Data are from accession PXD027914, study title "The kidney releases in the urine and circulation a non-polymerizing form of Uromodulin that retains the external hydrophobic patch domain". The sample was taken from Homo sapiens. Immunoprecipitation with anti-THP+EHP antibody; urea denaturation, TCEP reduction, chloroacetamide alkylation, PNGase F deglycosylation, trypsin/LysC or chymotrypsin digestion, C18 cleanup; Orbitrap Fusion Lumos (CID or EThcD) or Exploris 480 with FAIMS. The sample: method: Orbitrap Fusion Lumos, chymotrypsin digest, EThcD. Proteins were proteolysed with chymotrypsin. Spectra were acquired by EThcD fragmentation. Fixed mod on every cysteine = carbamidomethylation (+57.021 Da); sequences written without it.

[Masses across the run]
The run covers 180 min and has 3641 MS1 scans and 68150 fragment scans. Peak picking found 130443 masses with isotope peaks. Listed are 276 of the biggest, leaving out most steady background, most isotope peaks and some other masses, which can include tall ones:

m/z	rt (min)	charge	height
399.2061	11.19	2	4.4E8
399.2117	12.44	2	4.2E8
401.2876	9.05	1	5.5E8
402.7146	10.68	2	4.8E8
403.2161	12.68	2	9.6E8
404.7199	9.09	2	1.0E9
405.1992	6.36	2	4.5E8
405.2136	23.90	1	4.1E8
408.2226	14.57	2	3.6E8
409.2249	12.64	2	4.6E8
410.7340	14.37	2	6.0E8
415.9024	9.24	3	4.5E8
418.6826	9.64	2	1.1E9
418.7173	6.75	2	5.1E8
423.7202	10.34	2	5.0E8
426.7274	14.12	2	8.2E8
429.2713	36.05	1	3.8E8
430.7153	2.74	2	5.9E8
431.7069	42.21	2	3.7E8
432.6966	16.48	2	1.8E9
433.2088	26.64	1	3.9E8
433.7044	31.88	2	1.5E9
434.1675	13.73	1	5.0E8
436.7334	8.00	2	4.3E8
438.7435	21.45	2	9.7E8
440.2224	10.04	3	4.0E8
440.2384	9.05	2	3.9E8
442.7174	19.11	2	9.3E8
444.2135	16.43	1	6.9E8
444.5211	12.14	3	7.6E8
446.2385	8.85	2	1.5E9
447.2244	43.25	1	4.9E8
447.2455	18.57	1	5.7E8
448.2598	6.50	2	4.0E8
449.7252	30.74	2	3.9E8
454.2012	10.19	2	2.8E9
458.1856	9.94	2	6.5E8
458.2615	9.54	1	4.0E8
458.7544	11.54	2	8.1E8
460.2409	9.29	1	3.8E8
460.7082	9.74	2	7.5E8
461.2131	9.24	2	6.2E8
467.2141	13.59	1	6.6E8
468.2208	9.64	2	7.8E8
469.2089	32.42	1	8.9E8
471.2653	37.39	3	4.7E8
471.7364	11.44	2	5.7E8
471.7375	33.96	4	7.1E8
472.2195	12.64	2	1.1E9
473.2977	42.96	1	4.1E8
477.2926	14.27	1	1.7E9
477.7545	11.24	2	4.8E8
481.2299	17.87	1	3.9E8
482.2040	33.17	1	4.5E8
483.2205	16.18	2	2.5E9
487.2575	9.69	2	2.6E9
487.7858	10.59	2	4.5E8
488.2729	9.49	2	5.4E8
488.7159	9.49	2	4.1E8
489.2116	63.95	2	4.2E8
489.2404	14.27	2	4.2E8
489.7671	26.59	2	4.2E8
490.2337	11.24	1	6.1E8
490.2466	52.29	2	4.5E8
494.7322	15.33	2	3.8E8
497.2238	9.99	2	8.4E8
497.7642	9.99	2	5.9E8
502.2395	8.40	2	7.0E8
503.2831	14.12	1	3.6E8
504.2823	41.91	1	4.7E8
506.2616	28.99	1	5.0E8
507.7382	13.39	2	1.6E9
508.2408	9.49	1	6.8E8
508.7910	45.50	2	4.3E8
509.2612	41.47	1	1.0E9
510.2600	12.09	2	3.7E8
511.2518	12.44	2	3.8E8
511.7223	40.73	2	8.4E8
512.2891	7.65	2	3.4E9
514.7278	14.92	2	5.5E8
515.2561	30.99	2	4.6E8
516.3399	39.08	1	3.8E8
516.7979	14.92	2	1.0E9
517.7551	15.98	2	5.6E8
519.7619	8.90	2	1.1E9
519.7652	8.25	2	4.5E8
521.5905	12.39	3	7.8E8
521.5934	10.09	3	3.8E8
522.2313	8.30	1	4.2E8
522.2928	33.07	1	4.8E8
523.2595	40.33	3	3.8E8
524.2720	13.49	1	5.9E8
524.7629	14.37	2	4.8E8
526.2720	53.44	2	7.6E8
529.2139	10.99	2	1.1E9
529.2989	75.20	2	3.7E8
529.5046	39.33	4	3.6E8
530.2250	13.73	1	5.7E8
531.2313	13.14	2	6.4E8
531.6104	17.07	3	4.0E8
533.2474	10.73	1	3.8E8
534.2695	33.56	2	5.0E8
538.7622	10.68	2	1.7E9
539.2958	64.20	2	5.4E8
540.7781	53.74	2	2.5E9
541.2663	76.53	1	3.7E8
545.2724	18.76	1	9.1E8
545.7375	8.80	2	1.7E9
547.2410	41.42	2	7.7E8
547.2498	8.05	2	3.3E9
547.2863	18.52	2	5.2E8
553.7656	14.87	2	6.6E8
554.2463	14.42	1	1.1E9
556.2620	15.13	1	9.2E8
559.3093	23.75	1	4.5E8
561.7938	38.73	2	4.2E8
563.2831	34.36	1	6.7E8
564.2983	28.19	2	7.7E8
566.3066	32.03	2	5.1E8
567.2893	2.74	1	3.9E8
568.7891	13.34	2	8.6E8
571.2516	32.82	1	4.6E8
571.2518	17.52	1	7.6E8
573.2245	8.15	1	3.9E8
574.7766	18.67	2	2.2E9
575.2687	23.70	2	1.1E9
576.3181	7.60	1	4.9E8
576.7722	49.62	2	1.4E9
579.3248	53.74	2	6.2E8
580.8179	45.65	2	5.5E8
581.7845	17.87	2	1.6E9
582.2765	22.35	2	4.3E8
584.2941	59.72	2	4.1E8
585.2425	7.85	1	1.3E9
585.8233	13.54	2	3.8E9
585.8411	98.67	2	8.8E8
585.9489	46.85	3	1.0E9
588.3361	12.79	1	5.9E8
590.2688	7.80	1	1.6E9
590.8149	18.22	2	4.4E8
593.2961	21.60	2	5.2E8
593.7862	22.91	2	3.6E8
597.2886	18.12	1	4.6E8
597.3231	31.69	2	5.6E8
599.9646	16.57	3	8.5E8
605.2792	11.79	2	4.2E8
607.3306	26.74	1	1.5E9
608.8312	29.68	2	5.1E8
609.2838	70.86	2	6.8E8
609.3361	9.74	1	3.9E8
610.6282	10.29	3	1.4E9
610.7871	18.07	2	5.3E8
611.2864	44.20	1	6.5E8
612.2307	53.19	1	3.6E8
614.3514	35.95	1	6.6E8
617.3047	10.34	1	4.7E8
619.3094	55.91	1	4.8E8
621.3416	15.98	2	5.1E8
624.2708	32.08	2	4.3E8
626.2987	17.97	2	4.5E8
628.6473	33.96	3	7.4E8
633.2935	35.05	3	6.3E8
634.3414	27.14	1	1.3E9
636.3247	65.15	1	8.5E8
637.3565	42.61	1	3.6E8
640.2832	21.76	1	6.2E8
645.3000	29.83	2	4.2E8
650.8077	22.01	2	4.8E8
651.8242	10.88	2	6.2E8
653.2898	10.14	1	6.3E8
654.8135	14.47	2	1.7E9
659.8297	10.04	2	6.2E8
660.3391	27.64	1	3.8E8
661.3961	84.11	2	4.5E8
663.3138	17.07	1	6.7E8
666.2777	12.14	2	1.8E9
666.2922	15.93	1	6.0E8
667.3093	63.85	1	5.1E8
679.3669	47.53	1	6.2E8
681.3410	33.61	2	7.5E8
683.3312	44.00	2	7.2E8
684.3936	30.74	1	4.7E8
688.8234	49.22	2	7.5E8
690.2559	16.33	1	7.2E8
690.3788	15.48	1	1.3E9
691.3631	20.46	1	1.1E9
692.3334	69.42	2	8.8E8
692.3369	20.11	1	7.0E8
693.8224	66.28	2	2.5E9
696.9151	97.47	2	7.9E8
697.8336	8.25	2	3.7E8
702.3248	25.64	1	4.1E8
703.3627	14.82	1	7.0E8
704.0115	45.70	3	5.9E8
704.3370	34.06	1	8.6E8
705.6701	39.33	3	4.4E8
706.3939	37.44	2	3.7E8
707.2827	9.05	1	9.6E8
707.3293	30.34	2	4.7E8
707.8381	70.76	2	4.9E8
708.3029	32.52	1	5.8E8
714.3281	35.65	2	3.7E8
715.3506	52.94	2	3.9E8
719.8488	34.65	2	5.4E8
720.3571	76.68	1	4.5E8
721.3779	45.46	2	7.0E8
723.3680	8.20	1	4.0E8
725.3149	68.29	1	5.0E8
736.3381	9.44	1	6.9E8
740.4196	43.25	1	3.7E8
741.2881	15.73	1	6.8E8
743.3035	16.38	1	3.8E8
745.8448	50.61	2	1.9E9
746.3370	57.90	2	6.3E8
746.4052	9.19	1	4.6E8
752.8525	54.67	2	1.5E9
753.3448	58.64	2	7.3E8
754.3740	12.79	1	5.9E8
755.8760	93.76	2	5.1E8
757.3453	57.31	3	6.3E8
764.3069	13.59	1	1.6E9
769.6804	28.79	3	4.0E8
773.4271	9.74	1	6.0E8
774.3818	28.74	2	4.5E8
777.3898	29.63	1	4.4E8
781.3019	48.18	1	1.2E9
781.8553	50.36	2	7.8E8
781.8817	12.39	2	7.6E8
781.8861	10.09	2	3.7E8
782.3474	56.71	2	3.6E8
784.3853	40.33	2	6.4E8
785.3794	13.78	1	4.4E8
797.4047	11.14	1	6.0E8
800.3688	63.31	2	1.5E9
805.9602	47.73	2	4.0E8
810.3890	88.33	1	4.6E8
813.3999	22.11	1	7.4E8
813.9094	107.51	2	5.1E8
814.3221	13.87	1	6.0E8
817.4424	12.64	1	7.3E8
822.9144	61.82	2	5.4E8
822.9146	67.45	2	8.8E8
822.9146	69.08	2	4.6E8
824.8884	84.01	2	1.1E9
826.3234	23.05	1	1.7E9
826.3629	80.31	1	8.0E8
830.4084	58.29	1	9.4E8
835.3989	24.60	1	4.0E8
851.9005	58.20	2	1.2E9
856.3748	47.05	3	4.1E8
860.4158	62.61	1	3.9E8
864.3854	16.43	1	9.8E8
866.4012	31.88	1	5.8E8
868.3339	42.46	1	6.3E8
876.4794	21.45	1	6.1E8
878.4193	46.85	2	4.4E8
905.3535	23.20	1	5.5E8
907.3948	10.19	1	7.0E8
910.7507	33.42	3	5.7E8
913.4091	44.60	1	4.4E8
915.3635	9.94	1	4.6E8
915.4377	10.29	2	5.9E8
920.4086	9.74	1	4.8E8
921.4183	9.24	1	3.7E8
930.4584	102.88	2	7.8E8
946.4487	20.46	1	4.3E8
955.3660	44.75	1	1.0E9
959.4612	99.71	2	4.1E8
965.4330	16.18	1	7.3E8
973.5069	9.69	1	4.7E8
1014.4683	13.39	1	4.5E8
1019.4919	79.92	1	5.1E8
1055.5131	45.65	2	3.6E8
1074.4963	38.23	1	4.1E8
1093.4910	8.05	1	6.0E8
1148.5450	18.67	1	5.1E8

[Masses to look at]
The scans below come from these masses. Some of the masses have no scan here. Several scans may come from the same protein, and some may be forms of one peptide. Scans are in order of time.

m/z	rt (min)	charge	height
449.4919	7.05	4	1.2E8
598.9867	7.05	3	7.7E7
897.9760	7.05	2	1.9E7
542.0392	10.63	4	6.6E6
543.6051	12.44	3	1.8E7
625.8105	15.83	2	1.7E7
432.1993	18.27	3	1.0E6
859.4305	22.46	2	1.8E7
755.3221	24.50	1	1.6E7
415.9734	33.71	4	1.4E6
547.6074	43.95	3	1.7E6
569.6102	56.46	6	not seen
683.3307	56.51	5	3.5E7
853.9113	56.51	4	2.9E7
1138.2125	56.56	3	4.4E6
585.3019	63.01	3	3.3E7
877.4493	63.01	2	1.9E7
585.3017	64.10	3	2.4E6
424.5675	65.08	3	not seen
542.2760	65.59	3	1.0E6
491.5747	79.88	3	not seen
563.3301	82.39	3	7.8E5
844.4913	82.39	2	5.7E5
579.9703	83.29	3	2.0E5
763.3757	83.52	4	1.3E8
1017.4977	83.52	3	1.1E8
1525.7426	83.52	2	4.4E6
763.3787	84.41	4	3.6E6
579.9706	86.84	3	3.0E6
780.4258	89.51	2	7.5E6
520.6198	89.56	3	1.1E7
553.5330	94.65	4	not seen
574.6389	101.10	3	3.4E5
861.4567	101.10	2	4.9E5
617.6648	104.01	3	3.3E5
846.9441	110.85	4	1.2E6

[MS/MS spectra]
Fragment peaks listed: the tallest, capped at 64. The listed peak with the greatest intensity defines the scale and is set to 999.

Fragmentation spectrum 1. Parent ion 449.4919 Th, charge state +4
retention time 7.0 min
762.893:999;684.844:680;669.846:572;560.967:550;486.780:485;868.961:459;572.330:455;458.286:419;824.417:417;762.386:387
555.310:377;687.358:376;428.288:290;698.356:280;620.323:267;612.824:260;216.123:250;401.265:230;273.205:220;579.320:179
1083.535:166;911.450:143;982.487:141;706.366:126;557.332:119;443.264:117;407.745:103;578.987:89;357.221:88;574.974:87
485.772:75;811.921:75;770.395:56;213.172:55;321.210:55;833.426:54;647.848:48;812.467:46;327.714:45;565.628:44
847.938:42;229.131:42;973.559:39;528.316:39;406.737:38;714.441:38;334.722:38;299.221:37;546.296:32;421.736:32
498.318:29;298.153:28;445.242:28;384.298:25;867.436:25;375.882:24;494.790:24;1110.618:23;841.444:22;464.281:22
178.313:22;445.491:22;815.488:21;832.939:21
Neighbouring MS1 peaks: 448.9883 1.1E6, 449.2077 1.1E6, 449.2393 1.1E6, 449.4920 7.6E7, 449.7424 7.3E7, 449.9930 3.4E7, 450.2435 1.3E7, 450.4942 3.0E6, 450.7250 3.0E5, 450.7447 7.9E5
Fragment ions: c2 at 273.205, z5++ at 357.221, y9+++ at 375.882, c3 at 401.265, z6++ at 407.745, z3 at 428.288, z7++ at 443.264, prec-NH3++++ at 445.242, prec-NH3++++ iso1 at 445.491, c4 at 458.286, z8++ at 486.780, y8++ at 494.790, z4 at 557.332, c14+++ at 560.967, c5 at 572.330, z10++ at 612.824, c11++ at 620.323, z11++ at 669.846, c12++ at 684.844, c6 at 687.358, z12++ at 698.356, y12++ at 706.366, z5+H at 714.441, z13++ at 762.386, c13++ at 762.893, y13++ at 770.395, z14++ at 811.921, z6+H at 815.488, c7 at 824.417, c8 at 911.450, z8+H at 973.559, c9 at 982.487, c10 at 1083.535, z9+H at 1110.618
Plausible peptides:
1) RVQGNDHSATRERRL [near certain, 99%]

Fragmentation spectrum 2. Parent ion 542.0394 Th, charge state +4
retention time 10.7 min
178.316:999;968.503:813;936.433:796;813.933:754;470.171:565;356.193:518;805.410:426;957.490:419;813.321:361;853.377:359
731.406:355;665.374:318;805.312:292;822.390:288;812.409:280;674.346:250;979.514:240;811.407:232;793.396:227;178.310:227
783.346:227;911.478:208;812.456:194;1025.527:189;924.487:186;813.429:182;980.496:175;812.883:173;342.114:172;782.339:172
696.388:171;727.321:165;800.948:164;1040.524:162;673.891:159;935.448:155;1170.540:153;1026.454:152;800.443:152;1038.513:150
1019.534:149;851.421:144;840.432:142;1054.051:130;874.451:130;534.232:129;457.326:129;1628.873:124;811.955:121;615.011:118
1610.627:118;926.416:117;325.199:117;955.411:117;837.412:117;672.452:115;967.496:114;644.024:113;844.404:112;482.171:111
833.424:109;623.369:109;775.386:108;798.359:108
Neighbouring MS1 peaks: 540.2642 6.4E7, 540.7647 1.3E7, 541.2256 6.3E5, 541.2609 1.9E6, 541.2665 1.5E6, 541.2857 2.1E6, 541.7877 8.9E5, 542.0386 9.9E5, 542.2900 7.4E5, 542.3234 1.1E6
Fragment ions: c3 at 325.199, c16+++ at 615.011, c17+++ at 644.024, c12++ at 665.374, z12++ at 696.388, c7 at 775.386, c14++ at 800.443, c14++ iso1 at 800.948, z7 at 837.412, c8 at 874.451, z18++ at 1025.527
Plausible peptides:
1) VHASPEHVVVTRNRRSSAY [toss-up, 55%]

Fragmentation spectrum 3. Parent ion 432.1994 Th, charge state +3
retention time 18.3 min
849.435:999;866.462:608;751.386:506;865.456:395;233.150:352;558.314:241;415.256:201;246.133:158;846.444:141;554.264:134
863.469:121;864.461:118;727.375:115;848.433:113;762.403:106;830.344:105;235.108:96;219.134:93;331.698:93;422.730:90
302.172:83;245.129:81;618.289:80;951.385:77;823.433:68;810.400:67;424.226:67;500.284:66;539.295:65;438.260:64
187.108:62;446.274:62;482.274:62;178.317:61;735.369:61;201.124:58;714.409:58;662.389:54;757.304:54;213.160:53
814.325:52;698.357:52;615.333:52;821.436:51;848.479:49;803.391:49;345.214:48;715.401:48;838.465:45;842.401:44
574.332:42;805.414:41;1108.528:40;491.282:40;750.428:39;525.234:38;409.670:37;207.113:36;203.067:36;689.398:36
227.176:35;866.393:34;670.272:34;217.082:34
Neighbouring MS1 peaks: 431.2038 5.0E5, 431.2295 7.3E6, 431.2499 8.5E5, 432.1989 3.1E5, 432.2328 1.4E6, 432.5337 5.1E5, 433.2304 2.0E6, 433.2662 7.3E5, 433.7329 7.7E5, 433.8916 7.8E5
Fragment ions: b2 at 213.160, c3 at 345.214, c4 at 482.274, c5 at 539.295, c11++ at 554.264, z6 at 670.272, c7 at 727.375, z7 at 757.304, z8 at 814.325, y8 at 830.344, c8 at 842.401, z9 at 951.385
Plausible peptides:
1) LVDHGSTDAGHW [very likely, 90%]

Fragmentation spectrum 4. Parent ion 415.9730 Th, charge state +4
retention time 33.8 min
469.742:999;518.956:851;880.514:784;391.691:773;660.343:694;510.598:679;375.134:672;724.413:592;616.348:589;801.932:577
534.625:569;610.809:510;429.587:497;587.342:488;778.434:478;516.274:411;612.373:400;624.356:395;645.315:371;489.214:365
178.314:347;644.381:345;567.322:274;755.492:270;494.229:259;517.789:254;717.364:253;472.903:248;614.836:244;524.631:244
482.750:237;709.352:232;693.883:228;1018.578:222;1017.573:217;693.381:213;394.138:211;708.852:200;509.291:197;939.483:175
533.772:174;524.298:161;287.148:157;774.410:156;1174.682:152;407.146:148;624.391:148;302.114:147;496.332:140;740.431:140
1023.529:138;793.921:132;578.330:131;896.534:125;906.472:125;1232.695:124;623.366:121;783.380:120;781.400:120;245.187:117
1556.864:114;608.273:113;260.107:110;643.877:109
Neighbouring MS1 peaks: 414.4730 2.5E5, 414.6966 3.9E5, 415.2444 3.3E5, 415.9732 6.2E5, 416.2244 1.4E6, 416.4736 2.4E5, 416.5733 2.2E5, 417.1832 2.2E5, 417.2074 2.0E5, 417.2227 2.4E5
Fragment ions: y2 at 245.187, b2 at 260.107, b3 at 375.134, c6++ at 391.691, y11+++ at 429.587, c7++ at 469.742, b12+++ at 472.903, c4 at 489.214, z9++ at 509.291, b13+++ at 510.598, c13+++ at 516.274, c8++ at 533.772, internal-RHRQ at 578.330, z10++ at 587.342, c10++ at 610.809, y6 at 612.373, y11++ at 643.877, c5 at 645.315, c11++ at 660.343, z12++ at 693.381, z12++ iso1 at 693.883, b12++ at 708.852, b12++ iso1 at 709.352, c12++ at 717.364, z7 at 724.413, y7 at 740.431, z8 at 880.514, y8 at 896.534, z9 at 1017.573, z9+H at 1018.578, z10+H at 1174.682
Plausible peptides:
1) CVDPRHRQGPVNLL [near certain, 99%]

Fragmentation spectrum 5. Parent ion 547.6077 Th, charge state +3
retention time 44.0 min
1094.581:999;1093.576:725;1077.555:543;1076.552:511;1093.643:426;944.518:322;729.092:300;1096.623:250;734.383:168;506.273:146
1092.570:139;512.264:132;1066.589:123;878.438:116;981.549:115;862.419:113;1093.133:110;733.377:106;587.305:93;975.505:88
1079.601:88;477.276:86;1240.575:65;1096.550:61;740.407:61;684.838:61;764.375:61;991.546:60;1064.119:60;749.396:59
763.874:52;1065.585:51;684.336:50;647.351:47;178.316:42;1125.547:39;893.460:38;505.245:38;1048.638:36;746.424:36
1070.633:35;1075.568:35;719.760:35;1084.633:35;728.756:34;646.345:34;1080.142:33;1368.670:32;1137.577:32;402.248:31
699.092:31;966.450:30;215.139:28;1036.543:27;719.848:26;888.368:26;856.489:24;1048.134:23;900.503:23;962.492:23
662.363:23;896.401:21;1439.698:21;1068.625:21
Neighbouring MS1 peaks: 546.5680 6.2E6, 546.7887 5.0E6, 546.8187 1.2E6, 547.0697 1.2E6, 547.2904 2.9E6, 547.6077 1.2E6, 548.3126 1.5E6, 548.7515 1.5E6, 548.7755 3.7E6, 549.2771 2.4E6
Fragment ions: z4 at 402.248, c5 at 505.245, c12++ at 684.838, z13++ at 719.848, c7 at 746.424, c14++ at 763.874, c14++ iso1 at 764.375, c8 at 893.460, z8 at 896.401, c10 at 1125.547, z10 at 1137.577, c11 at 1240.575, c12 at 1368.670, z13+H at 1439.698
Plausible peptides:
1) SVM[Oxidation]PGLKM[Oxidation]TMDKTGL [very likely, 85%]
2) SVM[Oxidation]PGLKMTM[Oxidation]DKTGL [long shot, 5%]
Too few site-determining ions to place the modification firmly.

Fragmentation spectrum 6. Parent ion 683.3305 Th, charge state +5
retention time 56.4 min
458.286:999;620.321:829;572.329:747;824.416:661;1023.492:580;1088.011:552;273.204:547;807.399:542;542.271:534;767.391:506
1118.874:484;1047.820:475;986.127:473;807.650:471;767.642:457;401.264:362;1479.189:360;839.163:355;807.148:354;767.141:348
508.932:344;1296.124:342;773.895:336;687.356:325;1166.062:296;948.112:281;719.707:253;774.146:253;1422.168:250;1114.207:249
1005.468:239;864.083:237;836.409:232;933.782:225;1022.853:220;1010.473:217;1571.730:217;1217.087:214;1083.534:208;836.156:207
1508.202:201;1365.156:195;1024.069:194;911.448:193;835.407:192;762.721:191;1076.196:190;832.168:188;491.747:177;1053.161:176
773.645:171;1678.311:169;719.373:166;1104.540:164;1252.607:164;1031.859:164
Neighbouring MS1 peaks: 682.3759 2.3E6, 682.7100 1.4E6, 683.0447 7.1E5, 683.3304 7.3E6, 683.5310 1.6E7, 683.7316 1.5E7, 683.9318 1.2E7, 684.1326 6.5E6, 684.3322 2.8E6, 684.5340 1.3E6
Against scan 1, this peptide measures about 1617.68 Da heavier. Shared peaks include that scan's c3, c4, c5, c6, c7, c8, c10 and c11++. Moved by the same mass, divided by the ion's charge: scan 1's z5++ to 1166.062 (z19++ here).
Fragment ions: c2 at 273.204, c3 at 401.264, c4 at 458.286, c9++ at 491.747, c13+++ at 508.932, c10++ at 542.271, c5 at 572.329, c11++ at 620.321, c6 at 687.356, c7 at 824.416, z22+++ at 864.083, c8 at 911.448, z24+++ at 948.112, z25+++ at 986.127, y26+++ at 1010.473, z17++ at 1023.492, z27+++ at 1047.820, y27+++ at 1053.161, c10 at 1083.534, z18++ at 1088.011, z19++ at 1166.062
Plausible peptides:
1) RVQGNDHSATRERRLDYQEGPPGVEISCW [very likely, 90%]

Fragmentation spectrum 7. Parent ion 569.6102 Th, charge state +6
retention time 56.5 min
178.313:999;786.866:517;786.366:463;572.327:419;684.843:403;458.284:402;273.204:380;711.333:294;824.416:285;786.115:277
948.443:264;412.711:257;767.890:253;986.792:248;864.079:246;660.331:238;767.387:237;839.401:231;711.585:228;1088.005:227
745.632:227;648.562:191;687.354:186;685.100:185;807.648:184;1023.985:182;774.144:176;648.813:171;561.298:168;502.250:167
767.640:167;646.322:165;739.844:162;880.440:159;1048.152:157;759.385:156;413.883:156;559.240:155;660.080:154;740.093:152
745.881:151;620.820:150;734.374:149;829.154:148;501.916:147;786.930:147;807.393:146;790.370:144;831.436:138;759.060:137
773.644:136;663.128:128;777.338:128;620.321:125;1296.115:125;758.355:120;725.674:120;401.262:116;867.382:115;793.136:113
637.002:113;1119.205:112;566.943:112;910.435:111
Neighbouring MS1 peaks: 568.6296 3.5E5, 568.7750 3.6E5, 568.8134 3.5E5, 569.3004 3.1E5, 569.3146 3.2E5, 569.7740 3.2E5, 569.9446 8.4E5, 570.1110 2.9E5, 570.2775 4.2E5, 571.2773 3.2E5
Same neutral mass as scan 6, in a different charge state and at about the same time. The peaks in common include scan 6's c3, c4, c5, c6, c7, c11++, z18++ and z22+++.
Fragment ions: c2 at 273.204, c3 at 401.262, c7++ at 412.711, c11+++ at 413.883, c4 at 458.284, c5 at 572.327, c11++ at 620.321, c11++ iso1 at 620.820, c16+++ at 637.002, c12++ at 684.843, c6 at 687.354, z18+++ at 725.674, z6 at 777.338, b7 at 807.393, c7 at 824.416, z22+++ at 864.079, c8-H at 910.435, z18++ at 1088.005
Plausible peptides:
1) RVQGNDHSATRERRLDYQEGPPGVEISCW [very likely, 90%]

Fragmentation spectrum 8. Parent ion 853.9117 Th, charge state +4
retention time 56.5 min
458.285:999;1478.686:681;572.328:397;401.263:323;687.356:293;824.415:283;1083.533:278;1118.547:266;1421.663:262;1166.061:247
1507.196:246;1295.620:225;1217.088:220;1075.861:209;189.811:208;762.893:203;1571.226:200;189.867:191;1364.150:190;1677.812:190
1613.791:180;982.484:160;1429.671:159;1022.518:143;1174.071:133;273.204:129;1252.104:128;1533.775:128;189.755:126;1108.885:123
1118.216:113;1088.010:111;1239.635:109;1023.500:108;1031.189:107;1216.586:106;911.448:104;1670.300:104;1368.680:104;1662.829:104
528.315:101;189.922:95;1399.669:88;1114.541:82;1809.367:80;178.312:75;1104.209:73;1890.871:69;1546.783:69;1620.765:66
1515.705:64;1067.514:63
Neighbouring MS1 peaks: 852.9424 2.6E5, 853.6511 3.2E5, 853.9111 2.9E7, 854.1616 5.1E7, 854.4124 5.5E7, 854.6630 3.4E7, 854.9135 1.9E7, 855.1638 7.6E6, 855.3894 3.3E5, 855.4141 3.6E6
Same neutral mass as scan 7, at another charge and at about the same time. Recurring here: scan 7's c2, c3, c4, c5, c6, c7 and z18++.
Fragment ions: c2 at 273.204, c3 at 401.263, c4 at 458.285, c5 at 572.328, c6 at 687.356, c13++ at 762.893, c7 at 824.415, c8 at 911.448, c9 at 982.484, c27+++ at 1022.518, c28+++ at 1075.861, c10 at 1083.533, z18++ at 1088.010, z19++ at 1166.061, y19++ at 1174.071, z20++ at 1216.586, z20++ iso1 at 1217.088, c11 at 1239.635, z21++ at 1252.104, z22++ at 1295.620, z23++ at 1364.150, c12 at 1368.680, z24++ at 1421.663, y24++ at 1429.671, z25++ at 1478.686, z26++ at 1507.196, z27++ at 1571.226, z28++ at 1620.765, z16+H at 1890.871
Plausible peptides:
1) RVQGNDHSATRERRLDYQEGPPGVEISCW [near certain, 99%]

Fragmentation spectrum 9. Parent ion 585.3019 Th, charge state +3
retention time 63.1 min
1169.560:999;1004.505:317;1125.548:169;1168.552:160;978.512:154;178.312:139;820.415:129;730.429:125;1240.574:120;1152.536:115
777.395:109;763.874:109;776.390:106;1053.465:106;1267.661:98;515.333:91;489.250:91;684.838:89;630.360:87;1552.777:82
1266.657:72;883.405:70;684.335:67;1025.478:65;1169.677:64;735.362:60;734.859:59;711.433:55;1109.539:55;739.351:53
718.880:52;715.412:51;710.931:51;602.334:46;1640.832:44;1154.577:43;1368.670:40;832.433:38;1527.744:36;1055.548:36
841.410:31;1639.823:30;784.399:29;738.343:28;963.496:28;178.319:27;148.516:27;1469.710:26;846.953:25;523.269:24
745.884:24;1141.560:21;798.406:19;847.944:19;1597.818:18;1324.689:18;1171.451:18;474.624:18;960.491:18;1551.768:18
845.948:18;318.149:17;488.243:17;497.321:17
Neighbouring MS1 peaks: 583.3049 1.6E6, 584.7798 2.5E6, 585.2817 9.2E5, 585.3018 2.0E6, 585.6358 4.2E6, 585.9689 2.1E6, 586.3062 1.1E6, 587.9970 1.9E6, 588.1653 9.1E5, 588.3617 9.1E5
Compared with scan 5, this peptide measures about 113.08 Da heavier. Shared peaks include that scan's c10, c11, c12, c12++ and c14++. Moved by the same mass, divided by the ion's charge: that scan's z4 to 515.333 (z5 here), z13++ to 776.390 (z14++ here).
Fragment ions: b3 at 318.149, c5-H at 488.243, c5 at 489.250, z5 at 515.333, y14+++ at 523.269, c6 at 602.334, z6 at 630.360, c12++ at 684.838, y13++ at 718.880, c7 at 730.429, c13++ at 735.362, c14++ at 763.874, z14++ at 776.390, z7 at 777.395, y14++ at 784.399, c15++ at 820.415, c9 at 978.512, z9 at 1025.478, c10 at 1125.548, z10+H at 1154.577, c11 at 1240.574, z11 at 1266.657, z11+H at 1267.661, z12+H at 1324.689, c12 at 1368.670, c13 at 1469.710, z14 at 1551.768, z14+H at 1552.777, c15 at 1639.823, c15 iso1 at 1640.832
Plausible peptides:
1) SVMPGLKM[Oxidation]TM[Oxidation]DKTGLL [near certain, 99%]

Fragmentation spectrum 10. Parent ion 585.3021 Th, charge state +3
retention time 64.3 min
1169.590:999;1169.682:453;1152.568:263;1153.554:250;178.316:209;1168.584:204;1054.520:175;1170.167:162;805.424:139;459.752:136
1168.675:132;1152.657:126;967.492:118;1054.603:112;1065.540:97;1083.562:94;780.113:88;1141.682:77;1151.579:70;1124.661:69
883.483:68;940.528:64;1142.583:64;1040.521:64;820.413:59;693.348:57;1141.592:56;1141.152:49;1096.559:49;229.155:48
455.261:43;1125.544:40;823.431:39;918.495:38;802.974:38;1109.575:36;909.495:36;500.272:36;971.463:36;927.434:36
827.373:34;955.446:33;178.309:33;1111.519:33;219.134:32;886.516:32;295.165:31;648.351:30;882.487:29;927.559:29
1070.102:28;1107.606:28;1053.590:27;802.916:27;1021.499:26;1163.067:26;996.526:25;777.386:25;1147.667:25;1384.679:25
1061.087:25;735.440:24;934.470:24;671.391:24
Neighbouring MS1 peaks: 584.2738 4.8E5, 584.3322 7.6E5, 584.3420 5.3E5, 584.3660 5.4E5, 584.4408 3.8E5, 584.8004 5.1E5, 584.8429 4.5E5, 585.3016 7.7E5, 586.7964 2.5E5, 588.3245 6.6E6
Fragment ions: z7 at 777.386, c15++ at 820.413, c10 at 1125.544, y10-H2O at 1151.579, y10-NH3 at 1152.568, y10 at 1169.590
Plausible peptides:
1) SVMPGLKM[Oxidation]TM[Oxidation]DKTGLL [toss-up, 50%]

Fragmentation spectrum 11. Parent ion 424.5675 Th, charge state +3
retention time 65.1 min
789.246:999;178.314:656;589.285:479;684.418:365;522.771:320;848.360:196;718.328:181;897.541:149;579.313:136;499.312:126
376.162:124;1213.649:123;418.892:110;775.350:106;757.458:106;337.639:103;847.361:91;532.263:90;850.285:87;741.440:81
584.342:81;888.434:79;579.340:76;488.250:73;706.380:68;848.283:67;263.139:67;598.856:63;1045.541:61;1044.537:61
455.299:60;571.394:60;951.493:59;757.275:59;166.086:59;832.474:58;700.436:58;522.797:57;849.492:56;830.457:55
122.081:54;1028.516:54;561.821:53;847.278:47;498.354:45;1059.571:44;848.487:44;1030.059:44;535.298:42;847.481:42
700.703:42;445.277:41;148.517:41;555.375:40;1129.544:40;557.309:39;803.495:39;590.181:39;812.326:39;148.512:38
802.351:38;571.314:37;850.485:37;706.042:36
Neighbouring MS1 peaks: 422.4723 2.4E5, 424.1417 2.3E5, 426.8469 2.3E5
Fragment ions: c3 at 376.162, prec-NH3+++ at 418.892, z4 at 498.354, c9++ at 522.771, c4 at 532.263, z10++ at 535.298, z5 at 555.375, y5 at 571.394, c10++ at 579.313, c5 at 589.285, z6 at 684.418, y6 at 700.436, c6 at 718.328, z7 at 741.440, y7 at 757.458, c7 at 775.350, c8 at 888.434, z8 at 897.541, c9 at 1044.537, c9 iso1 at 1045.541
Plausible peptides:
1) WDGRGEGLRLL [near certain, 99%]

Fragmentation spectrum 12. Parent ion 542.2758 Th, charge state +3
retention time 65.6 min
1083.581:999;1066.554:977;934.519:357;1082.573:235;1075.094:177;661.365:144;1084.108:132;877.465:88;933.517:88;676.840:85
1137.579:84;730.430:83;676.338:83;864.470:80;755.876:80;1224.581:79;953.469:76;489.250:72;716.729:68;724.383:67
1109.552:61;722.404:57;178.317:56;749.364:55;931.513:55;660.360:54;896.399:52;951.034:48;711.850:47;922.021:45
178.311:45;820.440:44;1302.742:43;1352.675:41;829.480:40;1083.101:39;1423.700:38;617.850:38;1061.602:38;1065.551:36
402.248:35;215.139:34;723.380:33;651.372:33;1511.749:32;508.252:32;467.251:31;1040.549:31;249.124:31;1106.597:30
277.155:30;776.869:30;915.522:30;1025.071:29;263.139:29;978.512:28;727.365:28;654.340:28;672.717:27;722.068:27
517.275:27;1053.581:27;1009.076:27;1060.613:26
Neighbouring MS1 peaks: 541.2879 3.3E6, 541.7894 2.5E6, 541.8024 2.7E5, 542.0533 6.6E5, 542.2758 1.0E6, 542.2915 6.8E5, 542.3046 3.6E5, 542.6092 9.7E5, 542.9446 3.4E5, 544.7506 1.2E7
Against scan 5, this peptide measures about 16.00 Da lighter. Shared peaks include scan 5's z4, z8 and z10. Shifted by that mass: that scan's c5 to 489.250, c7 to 730.430, c8 to 877.465, c10 to 1109.552, c11 to 1224.581.
Fragment ions: z4 at 402.248, c5 at 489.250, z5 at 517.275, y12++ at 654.340, c12++ at 676.840, z13++ at 711.850, c13++ at 727.365, c7 at 730.430, z7 at 749.364, c14++ at 755.876, c8 at 877.465, z8 at 896.399, c9 at 978.512, c10 at 1109.552, z10 at 1137.579, c11 at 1224.581, c12 at 1352.675, z13+H at 1423.700
Plausible peptides:
1) SVMPGLKM[Oxidation]TMDKTGL [near certain, 99%]

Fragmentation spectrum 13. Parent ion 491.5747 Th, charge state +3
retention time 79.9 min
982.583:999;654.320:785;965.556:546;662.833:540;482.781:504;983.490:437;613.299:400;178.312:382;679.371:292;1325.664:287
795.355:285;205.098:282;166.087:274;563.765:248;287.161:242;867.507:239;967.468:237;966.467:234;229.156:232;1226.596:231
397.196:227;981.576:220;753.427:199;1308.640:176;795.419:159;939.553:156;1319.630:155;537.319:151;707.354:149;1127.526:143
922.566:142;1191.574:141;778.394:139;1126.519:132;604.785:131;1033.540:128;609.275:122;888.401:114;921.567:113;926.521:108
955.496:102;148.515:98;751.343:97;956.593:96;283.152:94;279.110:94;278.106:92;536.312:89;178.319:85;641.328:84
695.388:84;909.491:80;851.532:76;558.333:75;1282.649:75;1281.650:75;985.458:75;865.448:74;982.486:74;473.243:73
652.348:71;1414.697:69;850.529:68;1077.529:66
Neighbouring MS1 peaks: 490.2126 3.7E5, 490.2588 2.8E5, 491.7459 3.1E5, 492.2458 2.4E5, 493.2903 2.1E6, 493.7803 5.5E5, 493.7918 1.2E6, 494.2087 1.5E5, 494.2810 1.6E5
Fragment ions: y1 at 166.087, c2 at 283.152, c3 at 397.196, y5 at 558.333, c9++ at 563.765, b10++ at 604.785, c5 at 609.275, c10++ at 613.299, b11++ at 654.320, c11++ at 662.833, z6 at 679.371, y6 at 695.388, c6 at 795.355, z7 at 865.448, z9 at 1077.529, c9 at 1126.519, c9 iso1 at 1127.526, z10 at 1191.574, z11 at 1319.630
Plausible peptides:
1) HQNDPWHPPVVF [near certain, 99%]

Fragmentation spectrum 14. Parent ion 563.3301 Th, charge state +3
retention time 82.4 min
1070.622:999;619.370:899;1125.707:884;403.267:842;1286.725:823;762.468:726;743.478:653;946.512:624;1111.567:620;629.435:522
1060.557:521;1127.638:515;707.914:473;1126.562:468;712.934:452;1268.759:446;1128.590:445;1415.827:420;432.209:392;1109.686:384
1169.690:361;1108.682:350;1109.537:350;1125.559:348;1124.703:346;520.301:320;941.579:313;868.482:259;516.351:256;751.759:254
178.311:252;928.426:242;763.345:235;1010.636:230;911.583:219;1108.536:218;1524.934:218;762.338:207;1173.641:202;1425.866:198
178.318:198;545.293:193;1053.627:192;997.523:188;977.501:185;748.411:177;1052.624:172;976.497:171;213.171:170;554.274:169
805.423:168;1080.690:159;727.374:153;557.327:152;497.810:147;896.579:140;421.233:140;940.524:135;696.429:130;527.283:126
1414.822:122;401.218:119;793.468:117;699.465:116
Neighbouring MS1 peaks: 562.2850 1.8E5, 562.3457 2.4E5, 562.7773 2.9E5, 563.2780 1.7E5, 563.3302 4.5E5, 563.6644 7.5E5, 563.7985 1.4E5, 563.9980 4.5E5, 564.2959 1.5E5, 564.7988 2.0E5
Fragment ions: c4 at 403.267, z3 at 421.233, c5 at 516.351, z4 at 520.301, prec-H2O+++ at 557.327, z5 at 619.370, c6 at 629.435, z12++ at 707.914, c13++ at 712.934, c7 at 743.478, z6 at 748.411, c14++ at 762.468, c9 at 941.579, z8 at 946.512, z9 at 1060.557, c10 at 1070.622, c11 at 1169.690, z10 at 1173.641, c12 at 1268.759, z11 at 1286.725, z12 at 1414.822, z12+H at 1415.827
Plausible peptides:
1) SLGKIINTPEVVRVY [near certain, 99%]

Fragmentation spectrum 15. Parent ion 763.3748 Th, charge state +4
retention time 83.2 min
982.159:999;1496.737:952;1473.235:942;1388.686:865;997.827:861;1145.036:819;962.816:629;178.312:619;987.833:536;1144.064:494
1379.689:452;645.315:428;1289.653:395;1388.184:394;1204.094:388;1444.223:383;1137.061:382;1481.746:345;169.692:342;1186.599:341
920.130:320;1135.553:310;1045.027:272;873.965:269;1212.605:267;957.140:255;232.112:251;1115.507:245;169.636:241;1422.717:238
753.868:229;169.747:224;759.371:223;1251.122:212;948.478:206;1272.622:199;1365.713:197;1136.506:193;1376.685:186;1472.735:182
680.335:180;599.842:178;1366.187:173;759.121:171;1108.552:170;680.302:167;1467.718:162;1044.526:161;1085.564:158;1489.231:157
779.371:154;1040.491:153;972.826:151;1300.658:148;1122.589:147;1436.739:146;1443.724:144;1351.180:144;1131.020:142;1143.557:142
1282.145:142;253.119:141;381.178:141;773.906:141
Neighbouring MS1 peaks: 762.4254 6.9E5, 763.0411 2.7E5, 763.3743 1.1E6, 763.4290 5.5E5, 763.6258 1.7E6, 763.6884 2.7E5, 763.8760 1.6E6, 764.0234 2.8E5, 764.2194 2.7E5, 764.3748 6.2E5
Relative to scan 4, this peptide measures about 1389.61 Da heavier. The peaks in common include scan 4's c5. Moved by the same mass, divided by the ion's charge: that scan's z9++ to 1204.094 (z22++ here), z10++ to 1282.145 (z23++ here), z12++ to 1388.184 (z25++ here).
Fragment ions: a2 at 232.112, c5 at 645.315, z6 at 680.302, prec-NH3++++ at 759.121, prec-NH3++++ iso1 at 759.371, c13++ at 773.906, z7 at 779.371, c15++ at 873.965, c25+++ at 920.130, b26+++ at 957.140, c26+++ at 962.816, c18++ at 1044.526, c18++ iso1 at 1045.027, c19++ at 1108.552, c20++ at 1137.061, c21++ at 1186.599, z22++ at 1204.094, c22++ at 1251.122, z23++ at 1282.145, c23++ at 1300.658, c24++ at 1351.180, c25++ at 1379.689, z25++ at 1388.184, z25++ iso1 at 1388.686, c26++ at 1443.724, c26++ iso1 at 1444.223
Plausible peptides:
1) CVDPRHRQGPVNLLSDPEQGVEVTGQY [near certain, 99%]

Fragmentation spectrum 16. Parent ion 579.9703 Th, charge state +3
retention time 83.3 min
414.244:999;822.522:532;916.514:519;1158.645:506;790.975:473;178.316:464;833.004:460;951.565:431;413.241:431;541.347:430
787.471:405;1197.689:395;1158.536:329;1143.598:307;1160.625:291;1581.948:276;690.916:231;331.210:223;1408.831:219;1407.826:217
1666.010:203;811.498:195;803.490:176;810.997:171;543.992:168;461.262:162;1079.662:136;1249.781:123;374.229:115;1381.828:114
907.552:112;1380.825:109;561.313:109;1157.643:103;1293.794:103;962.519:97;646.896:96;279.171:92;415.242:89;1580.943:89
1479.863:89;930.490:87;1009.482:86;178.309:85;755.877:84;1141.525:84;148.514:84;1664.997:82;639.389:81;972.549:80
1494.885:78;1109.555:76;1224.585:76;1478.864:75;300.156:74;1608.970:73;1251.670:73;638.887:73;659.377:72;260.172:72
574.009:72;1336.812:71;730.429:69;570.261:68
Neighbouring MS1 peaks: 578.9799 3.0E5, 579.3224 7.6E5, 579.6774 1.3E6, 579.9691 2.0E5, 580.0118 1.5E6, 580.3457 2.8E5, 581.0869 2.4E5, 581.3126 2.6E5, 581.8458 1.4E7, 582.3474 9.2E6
Against scan 9, this peptide measures about 15.99 Da lighter. The peaks in common include scan 9's c7. Moved by the same mass, divided by the ion's charge: scan 9's c9 to 962.519, c10 to 1109.555, c11 to 1224.585, c14++ to 755.877, z9 to 1009.482.
Fragment ions: c7 at 730.429, c14++ at 755.877, c9 at 962.519, z9 at 1009.482, c10 at 1109.555, c11 at 1224.585, z11+H at 1251.670
Plausible peptides:
1) SVMPGLKMTM[Oxidation]DKTGLL [very likely, 85%]

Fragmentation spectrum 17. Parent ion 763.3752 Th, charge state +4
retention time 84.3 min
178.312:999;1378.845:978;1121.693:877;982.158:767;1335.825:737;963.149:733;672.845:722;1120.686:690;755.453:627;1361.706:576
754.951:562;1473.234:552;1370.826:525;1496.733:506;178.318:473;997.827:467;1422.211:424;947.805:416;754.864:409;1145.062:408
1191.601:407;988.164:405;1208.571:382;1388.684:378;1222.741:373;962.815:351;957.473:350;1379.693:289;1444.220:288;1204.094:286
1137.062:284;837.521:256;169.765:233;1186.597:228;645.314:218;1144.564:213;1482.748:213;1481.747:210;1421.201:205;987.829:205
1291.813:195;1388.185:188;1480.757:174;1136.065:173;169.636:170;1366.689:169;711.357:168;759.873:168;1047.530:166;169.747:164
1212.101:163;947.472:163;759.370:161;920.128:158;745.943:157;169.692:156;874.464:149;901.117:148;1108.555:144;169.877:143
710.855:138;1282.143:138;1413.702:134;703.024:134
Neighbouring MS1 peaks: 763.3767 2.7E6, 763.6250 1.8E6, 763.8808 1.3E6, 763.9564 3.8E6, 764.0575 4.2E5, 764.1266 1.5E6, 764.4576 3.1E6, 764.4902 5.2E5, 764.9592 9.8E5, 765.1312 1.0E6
The same precursor as scan 15. The peaks in common include that scan's c20++, c21++, c25++, c25+++, c26+++, z22++, z23++ and z25++.
Fragment ions: c5 at 645.314, c24+++ at 901.117, c25+++ at 920.128, c26+++ at 962.815, c26+++ iso1 at 963.149, c19++ at 1108.555, c20++ at 1137.062, c21++ at 1186.597, z22++ at 1204.094, y22++ at 1212.101, z23++ at 1282.143, c25++ at 1379.693, z25++ at 1388.185, z25++ iso1 at 1388.684
Plausible peptides:
1) CVDPRHRQGPVNLLSDPEQGVEVTGQY [very likely, 90%]

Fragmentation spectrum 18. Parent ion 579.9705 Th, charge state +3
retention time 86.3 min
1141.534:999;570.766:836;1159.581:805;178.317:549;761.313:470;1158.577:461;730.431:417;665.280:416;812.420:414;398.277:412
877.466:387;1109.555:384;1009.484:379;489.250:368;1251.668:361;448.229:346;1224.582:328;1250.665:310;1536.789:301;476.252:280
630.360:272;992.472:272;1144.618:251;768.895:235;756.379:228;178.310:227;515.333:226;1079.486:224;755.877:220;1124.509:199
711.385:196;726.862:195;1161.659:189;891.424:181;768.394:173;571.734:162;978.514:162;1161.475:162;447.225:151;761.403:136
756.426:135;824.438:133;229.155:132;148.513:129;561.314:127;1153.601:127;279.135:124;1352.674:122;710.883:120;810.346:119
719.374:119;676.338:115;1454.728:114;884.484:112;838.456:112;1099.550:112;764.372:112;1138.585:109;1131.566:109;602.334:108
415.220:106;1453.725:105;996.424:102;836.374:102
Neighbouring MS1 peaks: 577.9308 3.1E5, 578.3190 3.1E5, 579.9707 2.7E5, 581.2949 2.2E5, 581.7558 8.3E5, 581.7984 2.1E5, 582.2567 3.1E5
The same precursor as scan 16, but 3 min later. A modification may sit on another residue here, which would move the fragments between the two sites. Shared peaks include scan 16's c7, c10, c11, c14++ and z9.
Fragment ions: c5 at 489.250, z5 at 515.333, c6 at 602.334, z6 at 630.360, y13++ at 710.883, y13++ iso1 at 711.385, c7 at 730.431, c14++ at 755.877, c14++ iso1 at 756.379, z7 at 761.403, z14++ at 768.394, z14++ iso1 at 768.895, c15++ at 812.420, c8 at 877.466, c9 at 978.514, z9 at 1009.484, c10 at 1109.555, z10+H at 1138.585, y10 at 1153.601, c11 at 1224.582, z11 at 1250.665, z11+H at 1251.668, c12 at 1352.674, c13 at 1453.725, c13 iso1 at 1454.728, z14+H at 1536.789
Plausible peptides:
1) SVMPGLKM[Oxidation]TMDKTGLL [near certain, 99%]

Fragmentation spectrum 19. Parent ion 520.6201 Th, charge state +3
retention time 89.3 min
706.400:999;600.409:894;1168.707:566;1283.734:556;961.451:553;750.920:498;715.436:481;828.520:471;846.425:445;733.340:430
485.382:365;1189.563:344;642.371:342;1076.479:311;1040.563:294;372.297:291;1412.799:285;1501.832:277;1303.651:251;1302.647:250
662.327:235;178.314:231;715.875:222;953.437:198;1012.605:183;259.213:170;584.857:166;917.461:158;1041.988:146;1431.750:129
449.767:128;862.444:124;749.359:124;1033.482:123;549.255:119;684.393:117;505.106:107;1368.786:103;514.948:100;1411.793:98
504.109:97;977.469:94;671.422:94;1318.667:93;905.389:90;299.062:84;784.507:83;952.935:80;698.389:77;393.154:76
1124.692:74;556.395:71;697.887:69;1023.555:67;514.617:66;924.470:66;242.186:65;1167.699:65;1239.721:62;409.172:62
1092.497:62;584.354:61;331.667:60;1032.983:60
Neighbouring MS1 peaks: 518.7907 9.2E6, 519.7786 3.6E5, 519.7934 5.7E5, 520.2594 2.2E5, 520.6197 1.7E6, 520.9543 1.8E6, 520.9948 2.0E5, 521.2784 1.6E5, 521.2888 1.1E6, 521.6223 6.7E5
Fragment ions: b2 at 242.186, c2 at 259.213, y5++ at 331.667, c3 at 372.297, z3 at 393.154, y3 at 409.172, b8++ at 449.767, c4 at 485.382, prec-H2O+++ at 514.617, prec-NH3+++ at 514.948, z4 at 549.255, c10++ at 584.857, c5 at 600.409, c11++ at 642.371, y5 at 662.327, b12++ at 697.887, b12++ iso1 at 698.389, c12++ at 706.400, c6 at 715.436, z12++ at 715.875, z6 at 733.340, y6 at 749.359, c7 at 828.520, z7 at 846.425, y7 at 862.444, z8 at 961.451, y8 at 977.469, c9 at 1012.605, z9 at 1076.479, y9 at 1092.497, c10-H at 1167.699, c10 at 1168.707, z10 at 1189.563, c11 at 1283.734, z11 at 1302.647, z11+H at 1303.651, y11 at 1318.667, c12 at 1411.793, z12+H at 1431.750
Plausible peptides:
1) IKILDDLSPRDQF [near certain, 99%]

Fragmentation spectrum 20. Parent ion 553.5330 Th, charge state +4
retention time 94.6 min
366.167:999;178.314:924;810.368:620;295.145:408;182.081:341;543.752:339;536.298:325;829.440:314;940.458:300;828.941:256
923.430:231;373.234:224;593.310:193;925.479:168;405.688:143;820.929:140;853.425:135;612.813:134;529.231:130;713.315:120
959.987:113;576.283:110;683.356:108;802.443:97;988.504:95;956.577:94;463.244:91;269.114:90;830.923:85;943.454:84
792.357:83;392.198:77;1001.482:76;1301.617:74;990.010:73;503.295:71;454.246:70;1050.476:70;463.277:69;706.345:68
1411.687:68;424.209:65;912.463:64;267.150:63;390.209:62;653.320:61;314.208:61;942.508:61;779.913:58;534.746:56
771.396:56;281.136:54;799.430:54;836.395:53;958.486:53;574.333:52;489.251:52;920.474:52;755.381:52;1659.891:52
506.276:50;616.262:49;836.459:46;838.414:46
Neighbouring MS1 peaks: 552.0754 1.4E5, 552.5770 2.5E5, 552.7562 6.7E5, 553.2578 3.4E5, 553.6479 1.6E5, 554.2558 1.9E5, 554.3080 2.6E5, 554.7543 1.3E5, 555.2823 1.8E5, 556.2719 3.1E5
Fragment ions: y1 at 182.081, c3 at 390.209, c4 at 503.295, c5 at 574.333, z10++ at 612.813, z13++ at 755.381, b14++ at 771.396, c14++ at 779.913, c7 at 802.443, c15++ at 836.459, z7+H at 940.458, c17++ at 959.987, c9 at 988.504, z17++ at 990.010, z12+H at 1411.687
Plausible peptides:
1) ESRIAEVDASVVREICSKY [very likely, 90%]

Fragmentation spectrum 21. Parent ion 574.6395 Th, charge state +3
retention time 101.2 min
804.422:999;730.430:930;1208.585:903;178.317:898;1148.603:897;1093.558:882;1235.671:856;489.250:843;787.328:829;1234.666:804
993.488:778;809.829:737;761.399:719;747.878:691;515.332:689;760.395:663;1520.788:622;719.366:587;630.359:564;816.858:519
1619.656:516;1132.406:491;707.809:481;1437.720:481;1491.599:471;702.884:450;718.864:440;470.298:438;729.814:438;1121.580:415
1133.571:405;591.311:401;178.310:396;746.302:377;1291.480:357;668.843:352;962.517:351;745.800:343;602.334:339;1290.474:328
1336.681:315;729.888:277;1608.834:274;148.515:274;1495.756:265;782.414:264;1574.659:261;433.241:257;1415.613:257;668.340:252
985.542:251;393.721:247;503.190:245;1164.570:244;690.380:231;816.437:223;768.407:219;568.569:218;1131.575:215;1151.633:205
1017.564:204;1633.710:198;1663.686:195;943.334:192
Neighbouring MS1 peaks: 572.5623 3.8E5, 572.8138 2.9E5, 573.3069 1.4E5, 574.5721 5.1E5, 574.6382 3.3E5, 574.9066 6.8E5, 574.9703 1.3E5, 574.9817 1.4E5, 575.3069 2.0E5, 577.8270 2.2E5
Against scan 16, this peptide measures about 15.99 Da lighter. The peaks in common include scan 16's c7 and c9. Shifted by that mass, divided by the ion's charge: that scan's c10 to 1093.558, c11 to 1208.585, c14++ to 747.878, z9 to 993.488.
Fragment ions: c5 at 489.250, z5 at 515.332, c6 at 602.334, z6 at 630.359, c12++ at 668.843, y13++ at 702.884, c13++ at 719.366, c7 at 730.430, c14++ at 747.878, z14++ at 760.395, z7 at 761.399, y14++ at 768.407, c15++ at 804.422, c9 at 962.517, z9 at 993.488, c10 at 1093.558, z10 at 1121.580, c11 at 1208.585, z11 at 1234.666, z11+H at 1235.671, c12 at 1336.681, c13 at 1437.720, z14+H at 1520.788
Plausible peptides:
1) SVMPGLKMTMDKTGLL [near certain, 99%]

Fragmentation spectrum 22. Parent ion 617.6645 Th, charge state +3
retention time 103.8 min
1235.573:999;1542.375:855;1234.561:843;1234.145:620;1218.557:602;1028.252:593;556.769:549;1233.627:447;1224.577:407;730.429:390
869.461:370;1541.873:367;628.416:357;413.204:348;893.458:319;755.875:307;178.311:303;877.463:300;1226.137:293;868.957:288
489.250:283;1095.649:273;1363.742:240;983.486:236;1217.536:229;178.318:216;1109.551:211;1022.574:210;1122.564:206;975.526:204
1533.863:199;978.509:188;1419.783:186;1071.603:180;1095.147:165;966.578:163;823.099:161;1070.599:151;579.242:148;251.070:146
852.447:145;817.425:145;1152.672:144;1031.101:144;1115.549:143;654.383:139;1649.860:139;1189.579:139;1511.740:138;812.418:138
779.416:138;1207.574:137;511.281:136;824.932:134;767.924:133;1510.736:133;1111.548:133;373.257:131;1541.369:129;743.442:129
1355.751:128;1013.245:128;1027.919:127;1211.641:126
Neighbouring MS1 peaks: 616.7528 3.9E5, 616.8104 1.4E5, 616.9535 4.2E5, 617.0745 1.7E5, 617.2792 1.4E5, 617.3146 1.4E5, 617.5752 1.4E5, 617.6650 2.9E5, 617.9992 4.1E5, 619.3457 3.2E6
Relative to scan 9, this peptide measures about 97.09 Da heavier. Recurring here: scan 9's c5, c7 and c9. Moved by the same mass, divided by the ion's charge: scan 9's c14++ to 812.418 (c15++ here), c15++ to 868.957 (c16++ here), z9 to 1122.564 (z10 here), z11 to 1363.742 (z12 here), z14++ to 824.932 (z15++ here).
Fragment ions: c5 at 489.250, z6 at 628.416, c7 at 730.429, z7 at 743.442, c14++ at 755.875, c15++ at 812.418, z15++ at 824.932, c16++ at 868.957, c16++ iso1 at 869.461, c8 at 877.463, z9 at 975.526, c9 at 978.509, c10 at 1109.551, z10 at 1122.564, c11 at 1224.577, z12 at 1363.742, c14 at 1510.736, c14 iso1 at 1511.740, z15+H at 1649.860
Plausible peptides:
1) SVMPGLKM[Oxidation]TMDKTGLLL [near certain, 99%]

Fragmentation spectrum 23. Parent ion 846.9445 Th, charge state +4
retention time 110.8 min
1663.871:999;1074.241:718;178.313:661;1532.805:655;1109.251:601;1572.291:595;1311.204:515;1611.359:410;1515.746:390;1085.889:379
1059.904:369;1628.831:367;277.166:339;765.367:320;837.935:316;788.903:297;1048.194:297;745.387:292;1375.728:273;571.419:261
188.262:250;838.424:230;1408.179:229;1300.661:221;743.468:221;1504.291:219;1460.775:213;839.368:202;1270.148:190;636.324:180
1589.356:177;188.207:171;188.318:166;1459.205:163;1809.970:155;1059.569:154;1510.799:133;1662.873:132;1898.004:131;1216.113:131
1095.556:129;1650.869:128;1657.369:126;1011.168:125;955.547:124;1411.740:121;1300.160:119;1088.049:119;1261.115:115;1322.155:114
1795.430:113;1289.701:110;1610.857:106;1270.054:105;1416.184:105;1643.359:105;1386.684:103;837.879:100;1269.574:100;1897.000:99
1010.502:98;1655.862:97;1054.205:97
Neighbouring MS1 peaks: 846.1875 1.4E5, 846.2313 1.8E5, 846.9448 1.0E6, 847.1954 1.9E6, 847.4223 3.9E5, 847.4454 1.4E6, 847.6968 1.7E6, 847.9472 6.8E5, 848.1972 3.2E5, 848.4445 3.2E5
Fragment ions: c5 at 571.419, z6 at 636.324, c7 at 743.468, z13++ at 745.387, z7 at 765.367, z14++ at 788.903, c9 at 955.547, z28+++ at 1010.502, z29+++ at 1048.194, c30+++ at 1074.241, z30+++ at 1085.889, y19++ at 1095.556, z22++ at 1216.113, c24++ at 1311.204, z24++ at 1322.155, c25++ at 1375.728, z26++ at 1408.179, y26++ at 1416.184, c27++ at 1460.775, c28++ at 1504.291, c29++ at 1532.805, c30++ at 1610.857, c17 at 1809.970, c18 at 1897.000, c18 iso1 at 1898.004
Plausible peptides:
1) IILLTDGDPTVGETNPRSIQNNVREAVSGRY [near certain, 99%]

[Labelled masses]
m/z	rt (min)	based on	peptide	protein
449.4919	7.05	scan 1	RVQGNDHSATRERRL	ITIH4
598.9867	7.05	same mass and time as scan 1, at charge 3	RVQGNDHSATRERRL	ITIH4
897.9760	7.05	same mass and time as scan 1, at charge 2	RVQGNDHSATRERRL	ITIH4
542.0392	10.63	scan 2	VHASPEHVVVTRNRRSSAY (uncertain)	ITIH4, if the peptide is right
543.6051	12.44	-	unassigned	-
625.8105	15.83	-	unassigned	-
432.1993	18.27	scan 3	LVDHGSTDAGHW	AOC1
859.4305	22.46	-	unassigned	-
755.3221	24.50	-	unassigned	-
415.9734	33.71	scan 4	CVDPRHRQGPVNLL	ITIH4
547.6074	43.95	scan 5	SVM[Oxidation]PGLKM[Oxidation]TMDKTGL (site uncertain)	ITIH4
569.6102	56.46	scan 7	RVQGNDHSATRERRLDYQEGPPGVEISCW	ITIH4
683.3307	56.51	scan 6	RVQGNDHSATRERRLDYQEGPPGVEISCW	ITIH4
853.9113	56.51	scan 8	RVQGNDHSATRERRLDYQEGPPGVEISCW	ITIH4
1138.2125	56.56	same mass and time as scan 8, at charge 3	RVQGNDHSATRERRLDYQEGPPGVEISCW	ITIH4
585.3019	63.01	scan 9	SVMPGLKM[Oxidation]TM[Oxidation]DKTGLL	ITIH4
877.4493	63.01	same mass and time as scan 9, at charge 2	SVMPGLKM[Oxidation]TM[Oxidation]DKTGLL	ITIH4
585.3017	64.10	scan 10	SVMPGLKM[Oxidation]TM[Oxidation]DKTGLL (only a guess)	ITIH4, if the peptide is right
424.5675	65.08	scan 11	WDGRGEGLRLL	ITIH4
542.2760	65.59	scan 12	SVMPGLKM[Oxidation]TMDKTGL	ITIH4
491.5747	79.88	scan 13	HQNDPWHPPVVF	AOC1
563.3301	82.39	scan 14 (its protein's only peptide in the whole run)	SLGKIINTPEVVRVY	EHD1 (rests on one peptide)
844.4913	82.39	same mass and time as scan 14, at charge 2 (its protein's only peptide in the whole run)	SLGKIINTPEVVRVY	EHD1 (rests on one peptide)
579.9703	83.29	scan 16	SVMPGLKMTM[Oxidation]DKTGLL	ITIH4
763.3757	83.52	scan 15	CVDPRHRQGPVNLLSDPEQGVEVTGQY	ITIH4
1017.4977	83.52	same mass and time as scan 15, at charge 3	CVDPRHRQGPVNLLSDPEQGVEVTGQY	ITIH4
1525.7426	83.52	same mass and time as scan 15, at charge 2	CVDPRHRQGPVNLLSDPEQGVEVTGQY	ITIH4
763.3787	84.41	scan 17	CVDPRHRQGPVNLLSDPEQGVEVTGQY	ITIH4
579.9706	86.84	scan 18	SVMPGLKM[Oxidation]TMDKTGLL	ITIH4
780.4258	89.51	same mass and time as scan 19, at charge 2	IKILDDLSPRDQF	ITIH4
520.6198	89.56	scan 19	IKILDDLSPRDQF	ITIH4
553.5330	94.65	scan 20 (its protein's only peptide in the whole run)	ESRIAEVDASVVREICSKY	UQCRC1 (rests on one peptide)
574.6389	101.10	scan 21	SVMPGLKMTMDKTGLL	ITIH4
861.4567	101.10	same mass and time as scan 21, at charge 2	SVMPGLKMTMDKTGLL	ITIH4
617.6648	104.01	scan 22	SVMPGLKM[Oxidation]TMDKTGLLL	ITIH4
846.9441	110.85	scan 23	IILLTDGDPTVGETNPRSIQNNVREAVSGRY	ITIH4

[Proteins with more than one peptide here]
- Scans 1, 4, 5, 6, 7, 8, 9, 11, 12, 15, 16, 17, 18, 19, 21, 22 and 23: 10 peptides of Inter-alpha-trypsin inhibitor heavy chain H4 (ITIH4, Q14624). These scans cover residues 298-310, 380-410, 747-773, 820-836, 850-860 and 898-926 of its 930 residues. Scans 2 and 10 may belong here too.
- Scans 3 and 13: 2 peptides of Diamine oxidase [copper-containing] (AOC1, P19801). These scans cover residues 220-231 and 639-650 of its 751 residues.